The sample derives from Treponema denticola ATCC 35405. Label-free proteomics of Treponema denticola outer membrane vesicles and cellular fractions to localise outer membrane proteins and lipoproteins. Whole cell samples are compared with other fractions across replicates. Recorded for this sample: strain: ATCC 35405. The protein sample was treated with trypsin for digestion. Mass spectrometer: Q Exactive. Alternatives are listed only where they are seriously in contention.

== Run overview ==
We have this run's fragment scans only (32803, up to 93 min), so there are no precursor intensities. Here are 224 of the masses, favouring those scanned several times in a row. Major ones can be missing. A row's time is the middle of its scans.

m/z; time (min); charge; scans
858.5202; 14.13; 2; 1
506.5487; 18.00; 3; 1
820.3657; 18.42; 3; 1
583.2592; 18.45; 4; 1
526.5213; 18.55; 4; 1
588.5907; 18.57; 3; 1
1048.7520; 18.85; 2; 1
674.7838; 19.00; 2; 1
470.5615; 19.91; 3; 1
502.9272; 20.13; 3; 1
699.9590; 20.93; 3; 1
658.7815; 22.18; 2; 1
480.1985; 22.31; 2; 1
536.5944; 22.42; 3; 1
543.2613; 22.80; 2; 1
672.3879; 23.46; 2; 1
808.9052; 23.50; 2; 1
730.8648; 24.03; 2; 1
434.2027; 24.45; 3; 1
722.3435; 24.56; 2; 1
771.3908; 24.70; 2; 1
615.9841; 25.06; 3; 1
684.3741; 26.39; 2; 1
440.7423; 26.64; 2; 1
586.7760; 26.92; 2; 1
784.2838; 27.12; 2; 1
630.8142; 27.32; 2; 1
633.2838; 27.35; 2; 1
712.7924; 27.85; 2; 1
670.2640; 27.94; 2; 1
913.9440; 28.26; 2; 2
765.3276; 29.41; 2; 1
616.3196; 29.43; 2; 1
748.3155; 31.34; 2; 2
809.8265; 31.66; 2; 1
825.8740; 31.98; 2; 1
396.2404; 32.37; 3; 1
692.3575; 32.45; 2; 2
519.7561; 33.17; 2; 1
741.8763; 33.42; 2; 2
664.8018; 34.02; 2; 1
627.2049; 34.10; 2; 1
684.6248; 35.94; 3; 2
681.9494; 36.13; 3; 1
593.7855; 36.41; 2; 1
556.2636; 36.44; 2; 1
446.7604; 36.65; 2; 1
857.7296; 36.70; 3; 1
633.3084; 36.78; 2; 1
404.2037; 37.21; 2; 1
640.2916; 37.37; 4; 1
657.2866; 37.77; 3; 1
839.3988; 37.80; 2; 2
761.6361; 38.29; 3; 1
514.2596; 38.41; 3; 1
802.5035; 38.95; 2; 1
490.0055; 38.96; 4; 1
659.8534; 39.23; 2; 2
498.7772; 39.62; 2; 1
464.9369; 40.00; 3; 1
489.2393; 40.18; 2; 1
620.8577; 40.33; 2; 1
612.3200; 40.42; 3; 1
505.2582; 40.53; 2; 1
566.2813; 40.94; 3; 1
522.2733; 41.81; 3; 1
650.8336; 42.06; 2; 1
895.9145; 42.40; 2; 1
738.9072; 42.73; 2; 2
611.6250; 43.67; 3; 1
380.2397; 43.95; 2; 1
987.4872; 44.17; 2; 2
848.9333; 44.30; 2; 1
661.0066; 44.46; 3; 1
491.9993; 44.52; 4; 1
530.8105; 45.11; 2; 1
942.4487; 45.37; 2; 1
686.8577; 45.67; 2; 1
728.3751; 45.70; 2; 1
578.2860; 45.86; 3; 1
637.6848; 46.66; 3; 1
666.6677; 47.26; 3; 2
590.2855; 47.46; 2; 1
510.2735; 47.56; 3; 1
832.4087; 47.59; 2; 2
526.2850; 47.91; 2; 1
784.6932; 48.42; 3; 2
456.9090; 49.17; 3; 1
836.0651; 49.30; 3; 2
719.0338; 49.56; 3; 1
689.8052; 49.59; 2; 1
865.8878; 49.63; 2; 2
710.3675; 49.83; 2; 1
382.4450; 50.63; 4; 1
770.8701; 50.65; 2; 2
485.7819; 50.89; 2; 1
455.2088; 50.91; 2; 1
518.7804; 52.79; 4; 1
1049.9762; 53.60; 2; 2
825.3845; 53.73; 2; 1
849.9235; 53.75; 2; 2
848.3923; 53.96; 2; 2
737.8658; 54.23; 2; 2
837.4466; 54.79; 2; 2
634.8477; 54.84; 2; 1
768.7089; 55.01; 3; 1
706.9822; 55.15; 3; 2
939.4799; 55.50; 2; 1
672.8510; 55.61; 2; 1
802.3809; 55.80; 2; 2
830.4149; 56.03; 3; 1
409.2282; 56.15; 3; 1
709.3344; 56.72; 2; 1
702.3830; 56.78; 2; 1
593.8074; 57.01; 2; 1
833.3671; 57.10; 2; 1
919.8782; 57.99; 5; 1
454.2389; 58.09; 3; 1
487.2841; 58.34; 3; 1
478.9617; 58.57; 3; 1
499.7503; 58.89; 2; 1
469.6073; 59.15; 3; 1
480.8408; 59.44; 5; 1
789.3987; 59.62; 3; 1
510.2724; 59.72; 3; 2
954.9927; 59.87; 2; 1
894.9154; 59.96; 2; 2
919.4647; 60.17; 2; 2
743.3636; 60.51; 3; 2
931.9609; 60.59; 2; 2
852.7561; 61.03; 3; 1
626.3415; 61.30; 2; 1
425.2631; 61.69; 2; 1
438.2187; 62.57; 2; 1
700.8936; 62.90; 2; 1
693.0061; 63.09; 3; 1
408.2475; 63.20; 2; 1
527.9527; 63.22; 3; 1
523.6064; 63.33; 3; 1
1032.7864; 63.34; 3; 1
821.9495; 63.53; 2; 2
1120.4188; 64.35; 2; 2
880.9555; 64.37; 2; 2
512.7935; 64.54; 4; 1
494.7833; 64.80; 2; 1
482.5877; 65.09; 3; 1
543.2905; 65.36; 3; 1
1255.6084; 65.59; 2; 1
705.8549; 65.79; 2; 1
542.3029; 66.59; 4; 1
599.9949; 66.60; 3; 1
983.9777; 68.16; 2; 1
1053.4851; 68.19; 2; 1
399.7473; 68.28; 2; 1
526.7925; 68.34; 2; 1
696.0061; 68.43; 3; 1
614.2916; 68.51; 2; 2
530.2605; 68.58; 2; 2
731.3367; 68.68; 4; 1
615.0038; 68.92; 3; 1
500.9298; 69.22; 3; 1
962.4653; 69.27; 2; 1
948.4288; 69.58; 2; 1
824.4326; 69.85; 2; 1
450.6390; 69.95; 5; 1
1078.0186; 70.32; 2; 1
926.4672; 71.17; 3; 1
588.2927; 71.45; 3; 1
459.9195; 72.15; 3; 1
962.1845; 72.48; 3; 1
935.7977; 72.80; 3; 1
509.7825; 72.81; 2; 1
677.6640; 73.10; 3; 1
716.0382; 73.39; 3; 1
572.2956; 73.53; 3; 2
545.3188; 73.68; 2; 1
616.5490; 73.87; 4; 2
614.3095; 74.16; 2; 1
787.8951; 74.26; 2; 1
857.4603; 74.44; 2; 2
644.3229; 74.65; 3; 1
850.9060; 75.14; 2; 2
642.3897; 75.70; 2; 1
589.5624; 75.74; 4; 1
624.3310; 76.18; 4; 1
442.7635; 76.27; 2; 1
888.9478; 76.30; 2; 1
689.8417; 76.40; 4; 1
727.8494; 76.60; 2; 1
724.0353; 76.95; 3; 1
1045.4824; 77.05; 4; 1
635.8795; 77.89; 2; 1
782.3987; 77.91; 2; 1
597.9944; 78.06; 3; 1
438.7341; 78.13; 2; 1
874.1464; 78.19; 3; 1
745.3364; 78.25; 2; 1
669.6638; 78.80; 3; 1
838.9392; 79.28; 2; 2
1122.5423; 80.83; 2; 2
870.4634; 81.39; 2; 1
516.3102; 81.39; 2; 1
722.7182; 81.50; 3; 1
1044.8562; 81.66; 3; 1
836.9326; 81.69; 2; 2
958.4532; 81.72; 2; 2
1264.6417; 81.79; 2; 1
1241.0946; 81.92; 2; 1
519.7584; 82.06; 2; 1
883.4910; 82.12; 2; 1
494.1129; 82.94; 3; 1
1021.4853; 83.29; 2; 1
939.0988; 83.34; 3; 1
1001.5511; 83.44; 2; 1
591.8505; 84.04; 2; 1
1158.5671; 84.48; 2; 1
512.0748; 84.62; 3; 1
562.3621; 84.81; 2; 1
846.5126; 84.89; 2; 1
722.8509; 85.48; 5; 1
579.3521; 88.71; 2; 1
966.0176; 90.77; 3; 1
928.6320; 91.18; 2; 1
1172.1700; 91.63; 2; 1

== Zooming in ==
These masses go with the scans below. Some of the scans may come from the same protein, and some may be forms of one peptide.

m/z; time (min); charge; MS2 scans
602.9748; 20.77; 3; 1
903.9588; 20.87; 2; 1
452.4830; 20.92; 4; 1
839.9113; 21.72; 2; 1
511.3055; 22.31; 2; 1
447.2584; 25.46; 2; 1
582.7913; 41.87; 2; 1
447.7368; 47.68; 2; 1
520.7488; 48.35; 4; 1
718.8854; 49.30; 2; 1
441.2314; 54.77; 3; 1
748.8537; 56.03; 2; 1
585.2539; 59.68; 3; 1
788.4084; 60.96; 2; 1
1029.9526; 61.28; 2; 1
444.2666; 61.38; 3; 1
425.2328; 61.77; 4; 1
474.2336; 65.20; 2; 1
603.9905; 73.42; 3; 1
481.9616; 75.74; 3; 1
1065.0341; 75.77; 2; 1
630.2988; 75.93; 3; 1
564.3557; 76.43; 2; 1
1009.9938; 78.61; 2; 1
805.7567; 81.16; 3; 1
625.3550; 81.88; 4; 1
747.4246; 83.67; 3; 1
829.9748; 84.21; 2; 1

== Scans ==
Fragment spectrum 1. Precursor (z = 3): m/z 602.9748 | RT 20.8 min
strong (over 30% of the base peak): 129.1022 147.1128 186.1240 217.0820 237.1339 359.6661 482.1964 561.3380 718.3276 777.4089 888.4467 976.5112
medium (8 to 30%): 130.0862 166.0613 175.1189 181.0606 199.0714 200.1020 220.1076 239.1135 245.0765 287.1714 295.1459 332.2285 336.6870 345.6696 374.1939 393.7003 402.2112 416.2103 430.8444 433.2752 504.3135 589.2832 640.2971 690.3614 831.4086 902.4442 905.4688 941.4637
Shortlist:
- VHHTNEIAQSEGATGKK - 99%
Peak annotations: y1-H2O+ 129.1022 | y1-NH3+ 130.0862 | y1+ 147.1128 | internal GK 186.1240 | internal SE-H2O 199.0714 | internal AQ 200.1020 | internal SE 217.0820 | b2+ 237.1339 | internal HT 239.1135 | internal TGK 287.1714 | b5++ 295.1459 | y3+ 332.2285 | y7-H2O++ 336.6870 | b6++ 359.6661 | b3+ 374.1939 | b7++ 416.2103 | y4+ 433.2752 | internal HTNE 482.1964 | y5+ 504.3135 | y6+ 561.3380 | b5+ 589.2832 | b6+ 718.3276 | y8+ 777.4089 | b7+ 831.4086 | y9-NH3+ 888.4467 | b8+ 902.4442 | y9+ 905.4688 | y10+ 976.5112

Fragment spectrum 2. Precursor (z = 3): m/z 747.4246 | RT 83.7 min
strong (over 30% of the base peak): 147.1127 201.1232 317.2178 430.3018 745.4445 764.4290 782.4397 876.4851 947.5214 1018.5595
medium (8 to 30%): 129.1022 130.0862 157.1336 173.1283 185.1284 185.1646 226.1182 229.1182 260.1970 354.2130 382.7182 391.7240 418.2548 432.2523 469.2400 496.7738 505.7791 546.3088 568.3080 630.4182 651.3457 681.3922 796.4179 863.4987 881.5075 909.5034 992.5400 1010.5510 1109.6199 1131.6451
Shortlist:
- DIPQKDVLTVLAAMDSILGIK - 98%
Peak annotations: y1-H2O+ 129.1022 | y1-NH3+ 130.0862 | y1+ 147.1127 | internal LA-CO 157.1336 | internal LA 185.1284 | a2+ 201.1232 | internal PQ 226.1182 | b2+ 229.1182 | y2+ 260.1970 | y3+ 317.2178 | internal PQK 354.2130 | y4+ 430.3018 | internal PQKD 469.2400 | b9-H2O++ 496.7738 | b9++ 505.7791 | b10-H2O++ 546.3088 | internal PQKDV 568.3080 | y6+ 630.4182 | internal PQKDVL 681.3922 | y7+ 745.4445 | b7+ 796.4179 | y8+ 876.4851 | a8+ 881.5075 | b8+ 909.5034 | y9+ 947.5214 | b9-H2O+ 992.5400 | b9+ 1010.5510 | y10+ 1018.5595 | b10+ 1109.6199 | y11+ 1131.6451

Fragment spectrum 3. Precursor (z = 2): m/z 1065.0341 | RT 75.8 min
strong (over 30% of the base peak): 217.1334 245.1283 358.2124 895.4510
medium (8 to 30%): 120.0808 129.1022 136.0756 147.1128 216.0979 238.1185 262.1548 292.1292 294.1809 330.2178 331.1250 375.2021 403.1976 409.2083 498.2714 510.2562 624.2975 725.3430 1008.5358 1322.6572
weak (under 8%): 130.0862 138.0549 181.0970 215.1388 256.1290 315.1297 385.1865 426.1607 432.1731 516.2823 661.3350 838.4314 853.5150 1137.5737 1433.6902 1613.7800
Shortlist:
- GTPFIYQGQEIGLTNTDFK - 99%
Peak annotations: F immonium 120.0808 | y1-H2O+ 129.1022 | y1-NH3+ 130.0862 | Y immonium 136.0756 | y1+ 147.1128 | internal LT 215.1388 | internal TN 216.0979 | internal PF-CO 217.1334 | b3-H2O+ 238.1185 | internal PF 245.1283 | b3+ 256.1290 | internal YQ 292.1292 | y2+ 294.1809 | internal GQE 315.1297 | internal NTD 331.1250 | internal PFI 358.2124 | a4+ 375.2021 | b4-H2O+ 385.1865 | b4+ 403.1976 | y3+ 409.2083 | internal TNTD 432.1731 | b5-H2O+ 498.2714 | y4+ 510.2562 | b5+ 516.2823 | y5+ 624.2975 | b6-H2O+ 661.3350 | y6+ 725.3430 | y7+ 838.4314 | y8+ 895.4510 | y9+ 1008.5358 | y10+ 1137.5737 | y12+ 1322.6572 | y13-NH3+ 1433.6902 | y14+ 1613.7800

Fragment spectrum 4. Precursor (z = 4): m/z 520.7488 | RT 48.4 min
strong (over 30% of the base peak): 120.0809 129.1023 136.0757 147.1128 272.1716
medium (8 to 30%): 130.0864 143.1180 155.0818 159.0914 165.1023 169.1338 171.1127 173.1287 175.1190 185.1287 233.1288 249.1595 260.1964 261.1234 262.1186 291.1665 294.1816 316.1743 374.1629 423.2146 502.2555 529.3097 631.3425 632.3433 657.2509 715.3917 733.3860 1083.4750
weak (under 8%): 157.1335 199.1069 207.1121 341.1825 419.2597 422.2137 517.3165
Shortlist:
- NPESPYHNYYVWKEPR via the M+1 peak - 80%
- other - 20%
Peak annotations: Y immonium 136.0757 | W immonium 159.0914 | y1+ 175.1190 | y2+ 272.1716 | y4+ 529.3097 | y5+ 715.3917

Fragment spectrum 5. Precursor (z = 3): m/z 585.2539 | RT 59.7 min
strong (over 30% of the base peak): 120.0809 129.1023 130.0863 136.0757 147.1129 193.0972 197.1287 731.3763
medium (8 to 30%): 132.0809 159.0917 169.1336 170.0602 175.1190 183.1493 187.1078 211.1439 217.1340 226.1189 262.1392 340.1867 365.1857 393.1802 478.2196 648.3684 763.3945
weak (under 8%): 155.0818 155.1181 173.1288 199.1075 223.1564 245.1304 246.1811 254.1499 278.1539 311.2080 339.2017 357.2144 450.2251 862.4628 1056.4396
Shortlist:
- GYPGWHIEC(cam)SAMSMK - 90%
Peak annotations: y1-H2O+ 129.1023 | y1-NH3+ 130.0863 | Y immonium 136.0757 | y1+ 147.1129 | W immonium 159.0917 | a2+ 193.0972 | y2+ 278.1539 | y3+ 365.1857 | y4-H2O+ 478.2196 | y9+ 1056.4396

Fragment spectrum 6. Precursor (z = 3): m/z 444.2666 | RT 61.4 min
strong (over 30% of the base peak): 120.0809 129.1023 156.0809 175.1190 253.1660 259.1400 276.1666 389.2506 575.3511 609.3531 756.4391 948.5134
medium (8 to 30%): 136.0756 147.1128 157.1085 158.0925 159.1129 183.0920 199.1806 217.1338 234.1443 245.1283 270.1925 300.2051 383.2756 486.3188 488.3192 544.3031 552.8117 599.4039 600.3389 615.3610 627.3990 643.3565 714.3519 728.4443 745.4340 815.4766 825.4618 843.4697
Shortlist:
- ILRPFESVITR - 99%
Peak annotations: F immonium 120.0809 | y1-H2O+ 157.1085 | y1-NH3+ 158.0925 | y1+ 175.1190 | a2+ 199.1806 | internal PF-CO 217.1338 | internal PF 245.1283 | y2-NH3+ 259.1400 | internal LR 270.1925 | y2+ 276.1666 | b3+ 383.2756 | y3+ 389.2506 | y4+ 488.3192 | y9-NH3++ 544.3031 | y9++ 552.8117 | y5+ 575.3511 | a5+ 599.4039 | y10++ 609.3531 | b5+ 627.3990 | a6+ 728.4443 | b6+ 756.4391 | a7+ 815.4766 | b7-H2O+ 825.4618 | b7+ 843.4697 | y8+ 948.5134

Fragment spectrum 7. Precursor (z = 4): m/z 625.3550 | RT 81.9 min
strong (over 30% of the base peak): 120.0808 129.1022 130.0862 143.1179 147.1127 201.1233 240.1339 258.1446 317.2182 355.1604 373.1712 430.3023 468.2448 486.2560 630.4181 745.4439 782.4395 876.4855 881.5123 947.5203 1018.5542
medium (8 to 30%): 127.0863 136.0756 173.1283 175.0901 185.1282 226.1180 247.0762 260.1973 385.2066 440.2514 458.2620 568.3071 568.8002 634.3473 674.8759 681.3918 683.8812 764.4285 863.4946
Shortlist:
- EKDIPQKDVLTVLAAMDSILGIK via the M+1 peak - 99%
Peak annotations: y1-H2O+ 129.1022 | y1-NH3+ 130.0862 | y1+ 147.1127 | internal TV-CO 173.1283 | internal LA 185.1282 | internal TV 201.1233 | internal PQ 226.1180 | b2-H2O+ 240.1339 | internal MD 247.0762 | b2+ 258.1446 | y2+ 260.1973 | y3+ 317.2182 | b3-H2O+ 355.1604 | b3+ 373.1712 | y4+ 430.3023 | a4+ 458.2620 | b4-H2O+ 468.2448 | b4+ 486.2560 | internal PQKDV 568.3071 | y6+ 630.4181 | b11++ 634.3473 | b12-H2O++ 674.8759 | internal PQKDVL 681.3918 | b12++ 683.8812 | y7+ 745.4439 | y8+ 876.4855 | y9+ 947.5203 | y10+ 1018.5542

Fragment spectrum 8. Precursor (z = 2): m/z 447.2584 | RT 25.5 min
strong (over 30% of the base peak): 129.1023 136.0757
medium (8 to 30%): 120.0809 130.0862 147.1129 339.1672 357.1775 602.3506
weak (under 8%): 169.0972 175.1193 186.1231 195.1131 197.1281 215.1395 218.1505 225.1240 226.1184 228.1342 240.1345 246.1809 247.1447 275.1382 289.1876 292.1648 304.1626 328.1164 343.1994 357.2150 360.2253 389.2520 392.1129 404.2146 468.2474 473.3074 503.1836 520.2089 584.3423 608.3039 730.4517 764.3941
Shortlist:
- YKEINVK - 99%
Peak annotations: y1-H2O+ 129.1023 | y1-NH3+ 130.0862 | Y immonium 136.0757 | y1+ 147.1129 | internal IN 228.1342 | y2+ 246.1809 | b2-NH3+ 275.1382 | b2+ 292.1648 | internal EIN-H2O 339.1672 | y3-NH3+ 343.1994 | internal EIN 357.1775 | y6-NH3++ 357.2150 | y3+ 360.2253 | y4+ 473.3074 | y5-H2O+ 584.3423 | y5+ 602.3506 | y6+ 730.4517

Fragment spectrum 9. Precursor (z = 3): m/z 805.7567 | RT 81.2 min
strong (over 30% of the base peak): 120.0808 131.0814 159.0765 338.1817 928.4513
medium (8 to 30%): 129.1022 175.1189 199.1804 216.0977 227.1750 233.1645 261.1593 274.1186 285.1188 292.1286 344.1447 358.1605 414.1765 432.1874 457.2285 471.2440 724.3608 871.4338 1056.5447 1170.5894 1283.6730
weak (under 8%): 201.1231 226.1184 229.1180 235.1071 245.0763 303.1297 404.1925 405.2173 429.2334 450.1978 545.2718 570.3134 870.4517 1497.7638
Shortlist:
- SAGSFIILEDVINKGFSALDYR - 99%
Peak annotations: F immonium 120.0808 | a2+ 131.0814 | b2+ 159.0765 | y1+ 175.1189 | internal II-CO 199.1804 | internal LD-CO 201.1231 | b3+ 216.0977 | internal II 227.1750 | internal LD 229.1180 | internal FI-CO 233.1645 | internal SF 235.1071 | internal ED 245.0763 | internal FI 261.1593 | internal GSF-H2O 274.1186 | b4-H2O+ 285.1188 | internal GSF 292.1286 | b4+ 303.1297 | y2+ 338.1817 | internal EDV 344.1447 | internal LED 358.1605 | b5-H2O+ 432.1874 | b5+ 450.1978 | internal LEDV 457.2285 | internal ILED 471.2440 | b6-H2O+ 545.2718 | y6+ 724.3608 | y15++ 870.4517 | y7+ 871.4338 | y8+ 928.4513 | y9+ 1056.5447 | y10+ 1170.5894 | y11+ 1283.6730 | y13+ 1497.7638

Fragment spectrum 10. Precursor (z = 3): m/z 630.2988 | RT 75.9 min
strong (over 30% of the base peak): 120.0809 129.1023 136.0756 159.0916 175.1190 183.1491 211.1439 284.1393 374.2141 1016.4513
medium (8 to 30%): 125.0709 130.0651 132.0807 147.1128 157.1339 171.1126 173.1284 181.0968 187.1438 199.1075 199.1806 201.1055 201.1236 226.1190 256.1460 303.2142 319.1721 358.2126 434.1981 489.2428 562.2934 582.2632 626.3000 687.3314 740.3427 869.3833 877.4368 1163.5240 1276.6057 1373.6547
Shortlist:
- MPWTPLFFENHDQAR - 99%
Peak annotations: F immonium 120.0809 | W immonium 159.0916 | internal TP-CO 171.1126 | y1+ 175.1190 | internal TP-H2O 181.0968 | internal PL-CO 183.1491 | internal TP 199.1075 | a2+ 201.1055 | internal PL 211.1439 | internal PW-CO 256.1460 | internal PW 284.1393 | internal PLF 358.2126 | y3+ 374.2141 | y4+ 489.2428 | y9++ 582.2632 | y5+ 626.3000 | y11++ 687.3314 | y6+ 740.3427 | y7+ 869.3833 | y8+ 1016.4513 | y9+ 1163.5240 | y10+ 1276.6057 | y11+ 1373.6547

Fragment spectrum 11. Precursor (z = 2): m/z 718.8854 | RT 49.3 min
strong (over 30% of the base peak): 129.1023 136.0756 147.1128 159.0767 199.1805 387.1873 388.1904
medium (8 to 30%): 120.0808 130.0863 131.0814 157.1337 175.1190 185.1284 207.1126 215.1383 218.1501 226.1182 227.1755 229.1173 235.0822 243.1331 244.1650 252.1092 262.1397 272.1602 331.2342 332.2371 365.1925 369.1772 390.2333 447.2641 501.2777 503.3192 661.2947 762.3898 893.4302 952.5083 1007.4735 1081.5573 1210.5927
Shortlist:
- LIEESFNTLKDK - 99%
Peak annotations: F immonium 120.0808 | y1-H2O+ 129.1023 | y1-NH3+ 130.0863 | y1+ 147.1128 | a2+ 199.1805 | b2+ 227.1755 | y2+ 262.1397 | y3+ 390.2333 | y4+ 503.3192 | y8+ 952.5083 | y9+ 1081.5573 | y10+ 1210.5927

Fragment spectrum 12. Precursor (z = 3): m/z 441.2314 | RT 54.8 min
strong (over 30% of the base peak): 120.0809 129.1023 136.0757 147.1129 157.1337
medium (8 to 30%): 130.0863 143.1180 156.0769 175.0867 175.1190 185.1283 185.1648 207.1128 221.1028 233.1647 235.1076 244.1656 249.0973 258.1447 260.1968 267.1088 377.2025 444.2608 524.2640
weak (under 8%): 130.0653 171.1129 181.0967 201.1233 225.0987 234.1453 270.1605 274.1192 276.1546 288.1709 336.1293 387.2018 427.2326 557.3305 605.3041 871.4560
Shortlist:
- AIEHSFLFTEK - 99%
Peak annotations: F immonium 120.0809 | y1-H2O+ 129.1023 | y1-NH3+ 130.0863 | y1+ 147.1129 | a2+ 157.1337 | b2+ 185.1283 | y2-H2O+ 258.1447 | y2+ 276.1546 | y3+ 377.2025 | y7+ 871.4560

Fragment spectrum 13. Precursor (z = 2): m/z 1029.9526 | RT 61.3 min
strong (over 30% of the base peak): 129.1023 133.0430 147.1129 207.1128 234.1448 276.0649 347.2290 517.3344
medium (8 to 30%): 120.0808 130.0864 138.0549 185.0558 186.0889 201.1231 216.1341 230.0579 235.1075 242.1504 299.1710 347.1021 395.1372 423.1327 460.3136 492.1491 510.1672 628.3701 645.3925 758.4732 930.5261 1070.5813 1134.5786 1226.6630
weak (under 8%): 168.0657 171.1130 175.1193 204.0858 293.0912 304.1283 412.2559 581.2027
Shortlist:
- SFC(cam)DANNDGM(ox)GDIQGIISK via the M+1 peak - 98%
Peak annotations: F immonium 120.0808 | y1-H2O+ 129.1023 | y1-NH3+ 130.0864 | C(cam) immonium 133.0430 | y1+ 147.1129 | internal GI 171.1130 | internal AN 186.0889 | internal IS 201.1231 | a2+ 207.1128 | y2-H2O+ 216.1341 | y2+ 234.1448 | b2+ 235.1075 | internal IQ 242.1504 | internal C(cam)D 276.0649 | internal IQG 299.1710 | internal C(cam)DA 347.1021 | y3+ 347.2290 | b3+ 395.1372 | internal IQGI 412.2559 | internal FC(cam)D 423.1327 | y4+ 460.3136 | b4+ 510.1672 | y5+ 517.3344 | b5+ 581.2027 | y6-NH3+ 628.3701 | y6+ 645.3925 | y7+ 758.4732 | y9+ 930.5261 | y11-CH4SO+ 1070.5813 | y11+ 1134.5786

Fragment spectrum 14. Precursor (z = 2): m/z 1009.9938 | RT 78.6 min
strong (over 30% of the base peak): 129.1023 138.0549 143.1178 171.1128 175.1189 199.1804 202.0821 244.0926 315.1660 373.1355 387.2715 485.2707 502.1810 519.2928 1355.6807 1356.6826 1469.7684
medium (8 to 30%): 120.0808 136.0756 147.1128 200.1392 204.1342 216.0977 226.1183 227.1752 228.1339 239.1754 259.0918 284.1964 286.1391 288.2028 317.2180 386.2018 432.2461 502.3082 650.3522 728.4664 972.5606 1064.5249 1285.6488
Shortlist:
- NEEEVLQLGDIEFADLGK - 90%
Peak annotations: F immonium 120.0808 | y1-H2O+ 129.1023 | y1+ 147.1128 | y2+ 204.1342 | a2+ 216.0977 | b2+ 244.0926 | internal LGD 286.1391 | y3+ 317.2180 | b3+ 373.1355 | y4+ 432.2461 | y5-H2O+ 485.2707 | b4+ 502.1810 | y6+ 650.3522 | y10+ 1064.5249

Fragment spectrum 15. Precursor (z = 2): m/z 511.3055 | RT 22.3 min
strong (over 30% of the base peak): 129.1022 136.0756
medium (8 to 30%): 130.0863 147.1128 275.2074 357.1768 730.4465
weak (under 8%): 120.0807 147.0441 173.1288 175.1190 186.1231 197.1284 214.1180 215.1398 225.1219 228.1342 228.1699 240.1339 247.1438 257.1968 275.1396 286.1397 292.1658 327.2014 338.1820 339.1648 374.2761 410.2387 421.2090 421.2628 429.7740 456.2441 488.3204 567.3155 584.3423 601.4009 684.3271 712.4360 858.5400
Relative to scan 8, the neutral mass is about 128.09 Da heavier. The peaks in common include that scan's b2+ and y1+. Shifted by that mass: that scan's y2+ to 374.2761 (y3+ here), y3+ to 488.3204 (y4+ here), y4+ to 601.4009 (y5+ here), y5+ to 730.4465 (y6+ here), y6+ to 858.5400 (y7+ here).
Shortlist:
- YKEINVKK - 99%
Peak annotations: y1-H2O+ 129.1022 | y1-NH3+ 130.0863 | Y immonium 136.0756 | y1+ 147.1128 | y2-H2O+ 257.1968 | b2-NH3+ 275.1396 | y2+ 275.2074 | b2+ 292.1658 | internal INV 327.2014 | internal EIN-H2O 339.1648 | internal EIN 357.1768 | y3+ 374.2761 | b3+ 421.2090 | y7-NH3++ 421.2628 | y7++ 429.7740 | internal EINV 456.2441 | y4+ 488.3204 | y5+ 601.4009 | y6-H2O+ 712.4360 | y6+ 730.4465 | y7+ 858.5400

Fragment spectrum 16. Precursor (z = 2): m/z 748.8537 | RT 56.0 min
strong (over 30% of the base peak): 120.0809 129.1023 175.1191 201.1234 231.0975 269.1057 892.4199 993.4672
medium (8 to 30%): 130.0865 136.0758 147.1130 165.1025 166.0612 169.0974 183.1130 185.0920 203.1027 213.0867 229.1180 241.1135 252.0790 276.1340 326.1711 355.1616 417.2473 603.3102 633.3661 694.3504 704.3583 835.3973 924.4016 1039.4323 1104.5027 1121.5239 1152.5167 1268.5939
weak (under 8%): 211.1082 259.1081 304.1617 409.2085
Shortlist:
- EVFQTGMTGEIER - 99%
Peak annotations: F immonium 120.0809 | y1+ 175.1191 | a2+ 201.1234 | b2-H2O+ 211.1082 | b2+ 229.1180 | internal FQ 276.1340 | y2+ 304.1617 | y3+ 417.2473 | y5+ 603.3102 | y6+ 704.3583 | y7+ 835.3973 | y8+ 892.4199 | y9+ 993.4672 | y10-NH3+ 1104.5027 | y10+ 1121.5239 | y11+ 1268.5939

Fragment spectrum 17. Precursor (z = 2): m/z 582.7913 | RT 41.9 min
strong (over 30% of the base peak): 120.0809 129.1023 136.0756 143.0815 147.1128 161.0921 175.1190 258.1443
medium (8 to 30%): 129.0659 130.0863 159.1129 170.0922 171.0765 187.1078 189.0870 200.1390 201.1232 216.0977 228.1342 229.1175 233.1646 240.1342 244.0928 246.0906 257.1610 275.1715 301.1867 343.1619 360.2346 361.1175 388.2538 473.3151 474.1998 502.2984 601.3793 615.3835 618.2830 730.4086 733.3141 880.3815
Shortlist:
- STNMDLNIQK via the M+1 peak - 99%
Peak annotations: y1-H2O+ 129.1023 | y1-NH3+ 130.0863 | y1+ 147.1128 | a2+ 161.0921 | b2-H2O+ 171.0765 | b2+ 189.0870 | y2-H2O+ 257.1610 | y2-NH3+ 258.1443 | y2+ 275.1715 | internal DLN 343.1619 | internal NMD 361.1175 | y3+ 388.2538 | internal NMDL 474.1998 | y4+ 502.2984 | y5+ 615.3835 | y6+ 730.4086

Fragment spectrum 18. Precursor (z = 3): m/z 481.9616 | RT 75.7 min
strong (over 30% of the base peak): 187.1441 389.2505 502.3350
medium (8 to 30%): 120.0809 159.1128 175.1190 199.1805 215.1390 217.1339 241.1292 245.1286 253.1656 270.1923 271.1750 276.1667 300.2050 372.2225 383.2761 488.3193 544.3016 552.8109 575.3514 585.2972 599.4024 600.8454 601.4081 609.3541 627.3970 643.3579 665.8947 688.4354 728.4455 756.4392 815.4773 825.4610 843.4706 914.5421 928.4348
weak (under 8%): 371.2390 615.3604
Compared with scan 6, the neutral mass is about 113.09 Da heavier. The peaks in common include that scan's b3+, b5+, b6+ and b7+. Moved by the same mass, divided by the ion's charge: scan 6's y2+ to 389.2505 (y3+ here), y3+ to 502.3350 (y4+ here), y4+ to 601.4081 (y5+ here), y5+ to 688.4354 (y6+ here), y9++ to 609.3541 (y10++ here).
Shortlist:
- ILRPFESVITRI - 99%
Peak annotations: F immonium 120.0809 | internal IT-CO 187.1441 | a2+ 199.1805 | internal IT 215.1390 | internal PF-CO 217.1339 | internal PF 245.1286 | y2-H2O+ 270.1923 | y2-NH3+ 271.1750 | y3-H2O+ 371.2390 | y3-NH3+ 372.2225 | b3+ 383.2761 | y3+ 389.2505 | y4+ 502.3350 | a5+ 599.4024 | y10-NH3++ 600.8454 | y5+ 601.4081 | y10++ 609.3541 | b5+ 627.3970 | y11++ 665.8947 | y6+ 688.4354 | a6+ 728.4455 | b6+ 756.4392 | a7+ 815.4773 | b7-H2O+ 825.4610 | b7+ 843.4706

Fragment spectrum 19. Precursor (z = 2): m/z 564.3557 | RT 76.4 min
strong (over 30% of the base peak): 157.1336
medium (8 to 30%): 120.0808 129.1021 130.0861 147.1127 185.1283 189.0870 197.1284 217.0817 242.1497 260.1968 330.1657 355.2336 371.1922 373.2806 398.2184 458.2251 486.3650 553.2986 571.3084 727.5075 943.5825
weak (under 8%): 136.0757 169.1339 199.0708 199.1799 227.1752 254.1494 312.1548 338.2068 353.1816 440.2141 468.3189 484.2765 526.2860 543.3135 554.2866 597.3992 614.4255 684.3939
Shortlist:
- ALSELQLLIK - 99%
Peak annotations: y1-H2O+ 129.1021 | y1-NH3+ 130.0861 | y1+ 147.1127 | a2+ 157.1336 | b2+ 185.1283 | internal SE-CO 189.0870 | internal SE-H2O 199.0708 | internal LL-CO 199.1799 | internal SE 217.0817 | internal LL 227.1752 | internal LQ 242.1497 | b3-H2O+ 254.1494 | y2+ 260.1968 | internal LSE-H2O 312.1548 | internal LSE 330.1657 | internal ELQ-H2O 353.1816 | internal LQL 355.2336 | internal ELQ 371.1922 | y3+ 373.2806 | internal SELQ 458.2251 | internal LQLL 468.3189 | internal ELQL 484.2765 | y4+ 486.3650 | y5-NH3+ 597.3992 | y5+ 614.4255 | y6+ 727.5075 | y8+ 943.5825

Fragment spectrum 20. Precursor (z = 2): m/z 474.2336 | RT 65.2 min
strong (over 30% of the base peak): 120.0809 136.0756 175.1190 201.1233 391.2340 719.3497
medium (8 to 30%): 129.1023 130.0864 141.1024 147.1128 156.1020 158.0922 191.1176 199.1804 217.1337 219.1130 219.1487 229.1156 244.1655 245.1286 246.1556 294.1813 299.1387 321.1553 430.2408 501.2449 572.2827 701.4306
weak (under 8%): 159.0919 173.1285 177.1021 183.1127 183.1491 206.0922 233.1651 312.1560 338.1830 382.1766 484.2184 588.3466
Shortlist:
- DIFAYYR - 90%
Peak annotations: F immonium 120.0809 | Y immonium 136.0756 | y1-NH3+ 158.0922 | y1+ 175.1190 | internal FA-CO 191.1176 | a2+ 201.1233 | internal FA 219.1130 | b2+ 229.1156 | y2-NH3+ 321.1553 | y2+ 338.1830 | internal FAY 382.1766 | y3-NH3+ 484.2184 | y3+ 501.2449 | y4+ 572.2827 | y5+ 719.3497

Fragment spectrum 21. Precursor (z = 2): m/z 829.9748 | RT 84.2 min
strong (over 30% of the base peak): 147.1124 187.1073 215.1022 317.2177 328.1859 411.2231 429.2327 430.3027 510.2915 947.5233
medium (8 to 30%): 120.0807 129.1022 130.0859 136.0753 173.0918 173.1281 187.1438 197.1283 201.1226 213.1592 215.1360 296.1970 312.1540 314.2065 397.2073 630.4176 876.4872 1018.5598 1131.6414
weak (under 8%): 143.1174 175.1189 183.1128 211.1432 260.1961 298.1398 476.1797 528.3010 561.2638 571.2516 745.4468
Relative to scan 2, this peptide measures about 581.32 Da lighter. Recurring here: scan 2's y3+, y4+, y6+, y7+, y8+, y9+, y10+ and y11+. Shifted by that mass: scan 2's b7+ to 215.1022 (b2+ here), b8+ to 328.1859 (b3+ here), b9+ to 429.2327 (b4+ here), b10+ to 528.3010 (b5+ here).
Shortlist:
- DVLTVLAAMDSILGIK - 99%
Peak annotations: y1-H2O+ 129.1022 | y1-NH3+ 130.0859 | y1+ 147.1124 | internal TV-CO 173.1281 | internal TV-H2O 183.1128 | a2+ 187.1073 | internal TV 201.1226 | internal VL 213.1592 | b2+ 215.1022 | y2+ 260.1961 | internal VLT-H2O 296.1970 | internal VLT 314.2065 | y3+ 317.2177 | b3+ 328.1859 | b4-H2O+ 411.2231 | b4+ 429.2327 | y4+ 430.3027 | b5-H2O+ 510.2915 | b5+ 528.3010 | y6+ 630.4176 | y7+ 745.4468 | y8+ 876.4872 | y9+ 947.5233 | y10+ 1018.5598 | y11+ 1131.6414

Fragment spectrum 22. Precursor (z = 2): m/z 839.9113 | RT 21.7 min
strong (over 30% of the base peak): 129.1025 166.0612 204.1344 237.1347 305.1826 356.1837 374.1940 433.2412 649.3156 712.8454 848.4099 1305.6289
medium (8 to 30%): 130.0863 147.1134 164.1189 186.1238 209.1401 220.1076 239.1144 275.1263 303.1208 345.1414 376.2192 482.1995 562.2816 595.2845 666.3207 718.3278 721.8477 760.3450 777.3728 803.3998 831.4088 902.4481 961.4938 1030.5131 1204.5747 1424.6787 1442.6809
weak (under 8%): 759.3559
Against scan 1, the neutral mass is about 128.09 Da lighter. The peaks in common include that scan's b2+, b3+, b6+, b7+, b8+ and y1+. Shifted by that mass: that scan's y3+ to 204.1344 (y2+ here), y4+ to 305.1826 (y3+ here), y5+ to 376.2192 (y4+ here), y6+ to 433.2412 (y5+ here), y8+ to 649.3156 (y7+ here).
Shortlist:
- VHHTNEIAQSEGATGK - 99%
Peak annotations: y1-H2O+ 129.1025 | y1-NH3+ 130.0863 | y1+ 147.1134 | y2-H2O+ 186.1238 | y2+ 204.1344 | a2+ 209.1401 | b2+ 237.1347 | internal HT 239.1144 | internal HH 275.1263 | y3+ 305.1826 | internal TNE 345.1414 | b3-H2O+ 356.1837 | b3+ 374.1940 | y4+ 376.2192 | y5+ 433.2412 | internal HTNE 482.1995 | y6+ 562.2816 | y7+ 649.3156 | y14-H2O++ 712.8454 | b6+ 718.3278 | y14++ 721.8477 | y8-NH3+ 760.3450 | y8+ 777.3728 | b7+ 831.4088 | y9+ 848.4099 | b8+ 902.4481 | y10+ 961.4938 | b9+ 1030.5131 | y12+ 1204.5747 | y13+ 1305.6289 | y14-H2O+ 1424.6787 | y14+ 1442.6809

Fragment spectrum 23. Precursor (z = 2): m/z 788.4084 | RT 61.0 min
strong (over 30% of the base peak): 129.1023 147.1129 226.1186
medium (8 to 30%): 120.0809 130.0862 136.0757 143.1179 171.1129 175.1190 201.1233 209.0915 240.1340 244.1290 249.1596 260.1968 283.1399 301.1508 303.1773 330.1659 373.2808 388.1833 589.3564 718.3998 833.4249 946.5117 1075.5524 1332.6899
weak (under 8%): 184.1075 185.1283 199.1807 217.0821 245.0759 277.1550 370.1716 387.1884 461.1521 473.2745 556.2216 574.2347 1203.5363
Shortlist:
- DKGSIEIDESEILK - 99%
Peak annotations: y1-H2O+ 129.1023 | y1-NH3+ 130.0862 | y1+ 147.1129 | internal SI 201.1233 | internal ES 217.0821 | b2-H2O+ 226.1186 | b2+ 244.1290 | internal DE 245.0759 | y2+ 260.1968 | b3-H2O+ 283.1399 | b3+ 301.1508 | internal SIE 330.1659 | b4-H2O+ 370.1716 | y3+ 373.2808 | internal GSIE 387.1884 | b4+ 388.1833 | internal DESE 461.1521 | y5+ 589.3564 | y6+ 718.3998 | y7+ 833.4249 | y8+ 946.5117 | y9+ 1075.5524 | b11+ 1203.5363 | y12+ 1332.6899

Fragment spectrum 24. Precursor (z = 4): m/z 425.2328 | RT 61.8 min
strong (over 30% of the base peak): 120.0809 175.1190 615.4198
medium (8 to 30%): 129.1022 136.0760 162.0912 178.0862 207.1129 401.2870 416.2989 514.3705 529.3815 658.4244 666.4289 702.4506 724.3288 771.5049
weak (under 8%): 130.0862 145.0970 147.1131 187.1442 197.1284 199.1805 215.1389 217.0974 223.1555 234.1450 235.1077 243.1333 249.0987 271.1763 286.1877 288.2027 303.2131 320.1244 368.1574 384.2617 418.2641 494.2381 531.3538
Shortlist:
- ATEHINEMIELIKR via the M+1 peak - 90%
Peak annotations: a2+ 145.0970 | y1+ 175.1190 | y2-NH3+ 286.1877 | y2+ 303.2131 | internal TEH 368.1574 | y3+ 416.2989 | internal EHIN 494.2381 | y4+ 529.3815 | y5+ 658.4244 | y6+ 771.5049

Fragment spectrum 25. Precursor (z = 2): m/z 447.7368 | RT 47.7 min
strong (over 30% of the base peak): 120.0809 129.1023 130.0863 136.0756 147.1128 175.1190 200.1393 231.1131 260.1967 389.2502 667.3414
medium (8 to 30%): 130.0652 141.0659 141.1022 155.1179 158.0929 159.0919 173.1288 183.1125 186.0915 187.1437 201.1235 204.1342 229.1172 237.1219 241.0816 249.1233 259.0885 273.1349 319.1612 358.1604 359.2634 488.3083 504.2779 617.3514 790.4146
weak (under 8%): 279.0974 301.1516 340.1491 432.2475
Shortlist:
- NIYDTLR - 99%
Peak annotations: Y immonium 136.0756 | y1-NH3+ 158.0929 | y1+ 175.1190 | a2+ 200.1393 | y3+ 389.2502 | y4+ 504.2779 | y5+ 667.3414

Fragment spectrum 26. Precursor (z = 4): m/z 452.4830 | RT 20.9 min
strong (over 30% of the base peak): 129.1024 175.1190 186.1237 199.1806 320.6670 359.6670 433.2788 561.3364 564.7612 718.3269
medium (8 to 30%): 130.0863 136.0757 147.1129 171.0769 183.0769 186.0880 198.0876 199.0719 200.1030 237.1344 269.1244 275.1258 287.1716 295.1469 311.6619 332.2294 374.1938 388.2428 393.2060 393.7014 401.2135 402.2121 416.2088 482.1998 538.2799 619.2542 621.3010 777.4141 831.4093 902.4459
Same neutral mass as scan 1, in a different charge state and at about the same time. The peaks in common include scan 1's b7+, b7++, b8+, y1+, y3+, y4+, y6+ and y8+.
Shortlist:
- VHHTNEIAQSEGATGKK - 99%
Peak annotations: y1-H2O+ 129.1024 | y1-NH3+ 130.0863 | y1+ 147.1129 | b2+ 237.1344 | internal TGK 287.1716 | b5++ 295.1469 | y3+ 332.2294 | b6++ 359.6670 | b3+ 374.1938 | b7++ 416.2088 | y4+ 433.2788 | internal HTNE 482.1998 | y6+ 561.3364 | b6+ 718.3269 | y8+ 777.4141 | b7+ 831.4093 | b8+ 902.4459

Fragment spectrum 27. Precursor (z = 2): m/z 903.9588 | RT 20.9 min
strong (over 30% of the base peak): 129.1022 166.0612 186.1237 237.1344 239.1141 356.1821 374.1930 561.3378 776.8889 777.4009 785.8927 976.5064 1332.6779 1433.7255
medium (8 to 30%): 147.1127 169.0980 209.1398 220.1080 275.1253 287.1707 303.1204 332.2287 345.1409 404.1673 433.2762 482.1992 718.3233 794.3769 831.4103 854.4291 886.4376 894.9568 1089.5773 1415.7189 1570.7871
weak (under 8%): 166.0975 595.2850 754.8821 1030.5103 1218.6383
The same neutral mass as scan 26, in a different charge state and at about the same time. Shared peaks include scan 26's b3+, b6+, b7+, y1+, y3+, y4+, y6+ and y8+.
Shortlist:
- VHHTNEIAQSEGATGKK - 99%
Peak annotations: y1-H2O+ 129.1022 | y1+ 147.1127 | internal GK 186.1237 | a2+ 209.1398 | b2+ 237.1344 | internal HT 239.1141 | internal HH 275.1253 | internal TGK 287.1707 | y3+ 332.2287 | internal TNE 345.1409 | b3-H2O+ 356.1821 | b3+ 374.1930 | y4+ 433.2762 | internal HTNE 482.1992 | y6+ 561.3378 | b6+ 718.3233 | y15-H2O++ 776.8889 | y8+ 777.4009 | y15++ 785.8927 | b7+ 831.4103 | y16++ 854.4291 | prec-H2O++ 894.9568 | y10+ 976.5064 | b9+ 1030.5103 | y11+ 1089.5773 | y12+ 1218.6383 | y13+ 1332.6779 | y14-H2O+ 1415.7189 | y14+ 1433.7255 | y15+ 1570.7871

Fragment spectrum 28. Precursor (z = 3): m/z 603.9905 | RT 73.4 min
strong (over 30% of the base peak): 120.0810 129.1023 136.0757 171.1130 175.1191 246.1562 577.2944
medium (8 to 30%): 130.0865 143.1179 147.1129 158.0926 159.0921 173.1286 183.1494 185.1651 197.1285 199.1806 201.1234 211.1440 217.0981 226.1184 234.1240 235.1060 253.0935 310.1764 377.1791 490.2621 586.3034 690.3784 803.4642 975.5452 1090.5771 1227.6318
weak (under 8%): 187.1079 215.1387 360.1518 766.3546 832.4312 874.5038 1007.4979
Shortlist:
- LGAPLMHDTALISLSDR - 99%
Peak annotations: a2+ 143.1179 | y1-NH3+ 158.0926 | b2+ 171.1130 | y1+ 175.1191 | internal GAP 226.1184 | y3-NH3+ 360.1518 | y3+ 377.1791 | y4+ 490.2621 | y5+ 577.2944 | y6+ 690.3784 | y7+ 803.4642 | y8+ 874.5038 | y9+ 975.5452 | b10+ 1007.4979 | y10+ 1090.5771 | y11+ 1227.6318

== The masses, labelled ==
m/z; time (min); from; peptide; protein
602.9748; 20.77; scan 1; VHHTNEIAQSEGATGKK; cysS
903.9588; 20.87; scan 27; VHHTNEIAQSEGATGKK; cysS
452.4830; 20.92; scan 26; VHHTNEIAQSEGATGKK; cysS
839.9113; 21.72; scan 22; VHHTNEIAQSEGATGK; cysS
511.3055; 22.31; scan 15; YKEINVKK; Alpha-amylase family protein (Q73RI1)
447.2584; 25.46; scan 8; YKEINVK; Alpha-amylase family protein (Q73RI1)
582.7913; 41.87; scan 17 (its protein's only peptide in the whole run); STNMDLNIQK via the M+1 peak; Iron-sulfur cluster-binding protein (Q73K51) (rests on one peptide)
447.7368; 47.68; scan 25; NIYDTLR; Alpha-amylase family protein (Q73RI1)
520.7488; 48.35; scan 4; NPESPYHNYYVWKEPR via the M+1 peak (uncertain); Alpha-amylase family protein (Q73RI1), if the peptide is right
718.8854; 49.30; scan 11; LIEESFNTLKDK; cysS
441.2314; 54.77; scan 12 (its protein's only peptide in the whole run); AIEHSFLFTEK; Iron-sulfur cluster-binding protein (Q73K51) (rests on one peptide)
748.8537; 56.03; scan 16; EVFQTGMTGEIER; cobJ
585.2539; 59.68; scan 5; GYPGWHIEC(cam)SAMSMK; cysS
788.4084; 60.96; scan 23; DKGSIEIDESEILK; cysS
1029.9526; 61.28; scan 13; SFC(cam)DANNDGM(ox)GDIQGIISK via the M+1 peak; Alpha-amylase family protein (Q73RI1)
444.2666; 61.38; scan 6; ILRPFESVITR; Alpha-amylase family protein (Q73RI1)
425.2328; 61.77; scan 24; ATEHINEMIELIKR via the M+1 peak; cysS
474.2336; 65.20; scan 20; DIFAYYR; Alpha-amylase family protein (Q73RI1)
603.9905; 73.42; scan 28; LGAPLMHDTALISLSDR; cobJ
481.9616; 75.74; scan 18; ILRPFESVITRI; Alpha-amylase family protein (Q73RI1)
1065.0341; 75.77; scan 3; GTPFIYQGQEIGLTNTDFK; Alpha-amylase family protein (Q73RI1)
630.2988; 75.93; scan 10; MPWTPLFFENHDQAR; Alpha-amylase family protein (Q73RI1)
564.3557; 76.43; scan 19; ALSELQLLIK; cysS
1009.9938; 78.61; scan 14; NEEEVLQLGDIEFADLGK; Alpha-amylase family protein (Q73RI1)
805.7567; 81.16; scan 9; SAGSFIILEDVINKGFSALDYR; cysS
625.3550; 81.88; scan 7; EKDIPQKDVLTVLAAMDSILGIK via the M+1 peak; cysS
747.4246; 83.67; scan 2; DIPQKDVLTVLAAMDSILGIK; cysS
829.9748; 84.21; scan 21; DVLTVLAAMDSILGIK; cysS

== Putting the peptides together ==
- Scans 1, 2, 5, 7, 9, 11, 19, 21, 22, 23, 24, 26 and 27: 11 peptides of Cysteine--tRNA ligase (cysS, Q73RJ6). These scans cover residues 125-138, 214-228, 246-262, 283-304 and 393-449 of its 492 residues.
- Scans 3, 6, 8, 10, 13, 14, 15, 18, 20 and 25: 10 peptides of Alpha-amylase family protein (TDE_0107, Q73RI1). These scans cover residues 16-34, 311-325, 353-371, 383-389, 437-444, 464-488 and 530-541 of its 541 residues. Scan 4 may belong here too.
- Scans 12 and 17: 2 peptides of Iron-sulfur cluster-binding protein (TDE_2371, Q73K51). These scans cover residues 257-277 of its 277 residues.
- Scans 16 and 28: 2 peptides of Precorrin-3B C17-methyltransferase (cobJ, Q73Q21). These scans cover residues 49-61 and 117-133 of its 240 residues.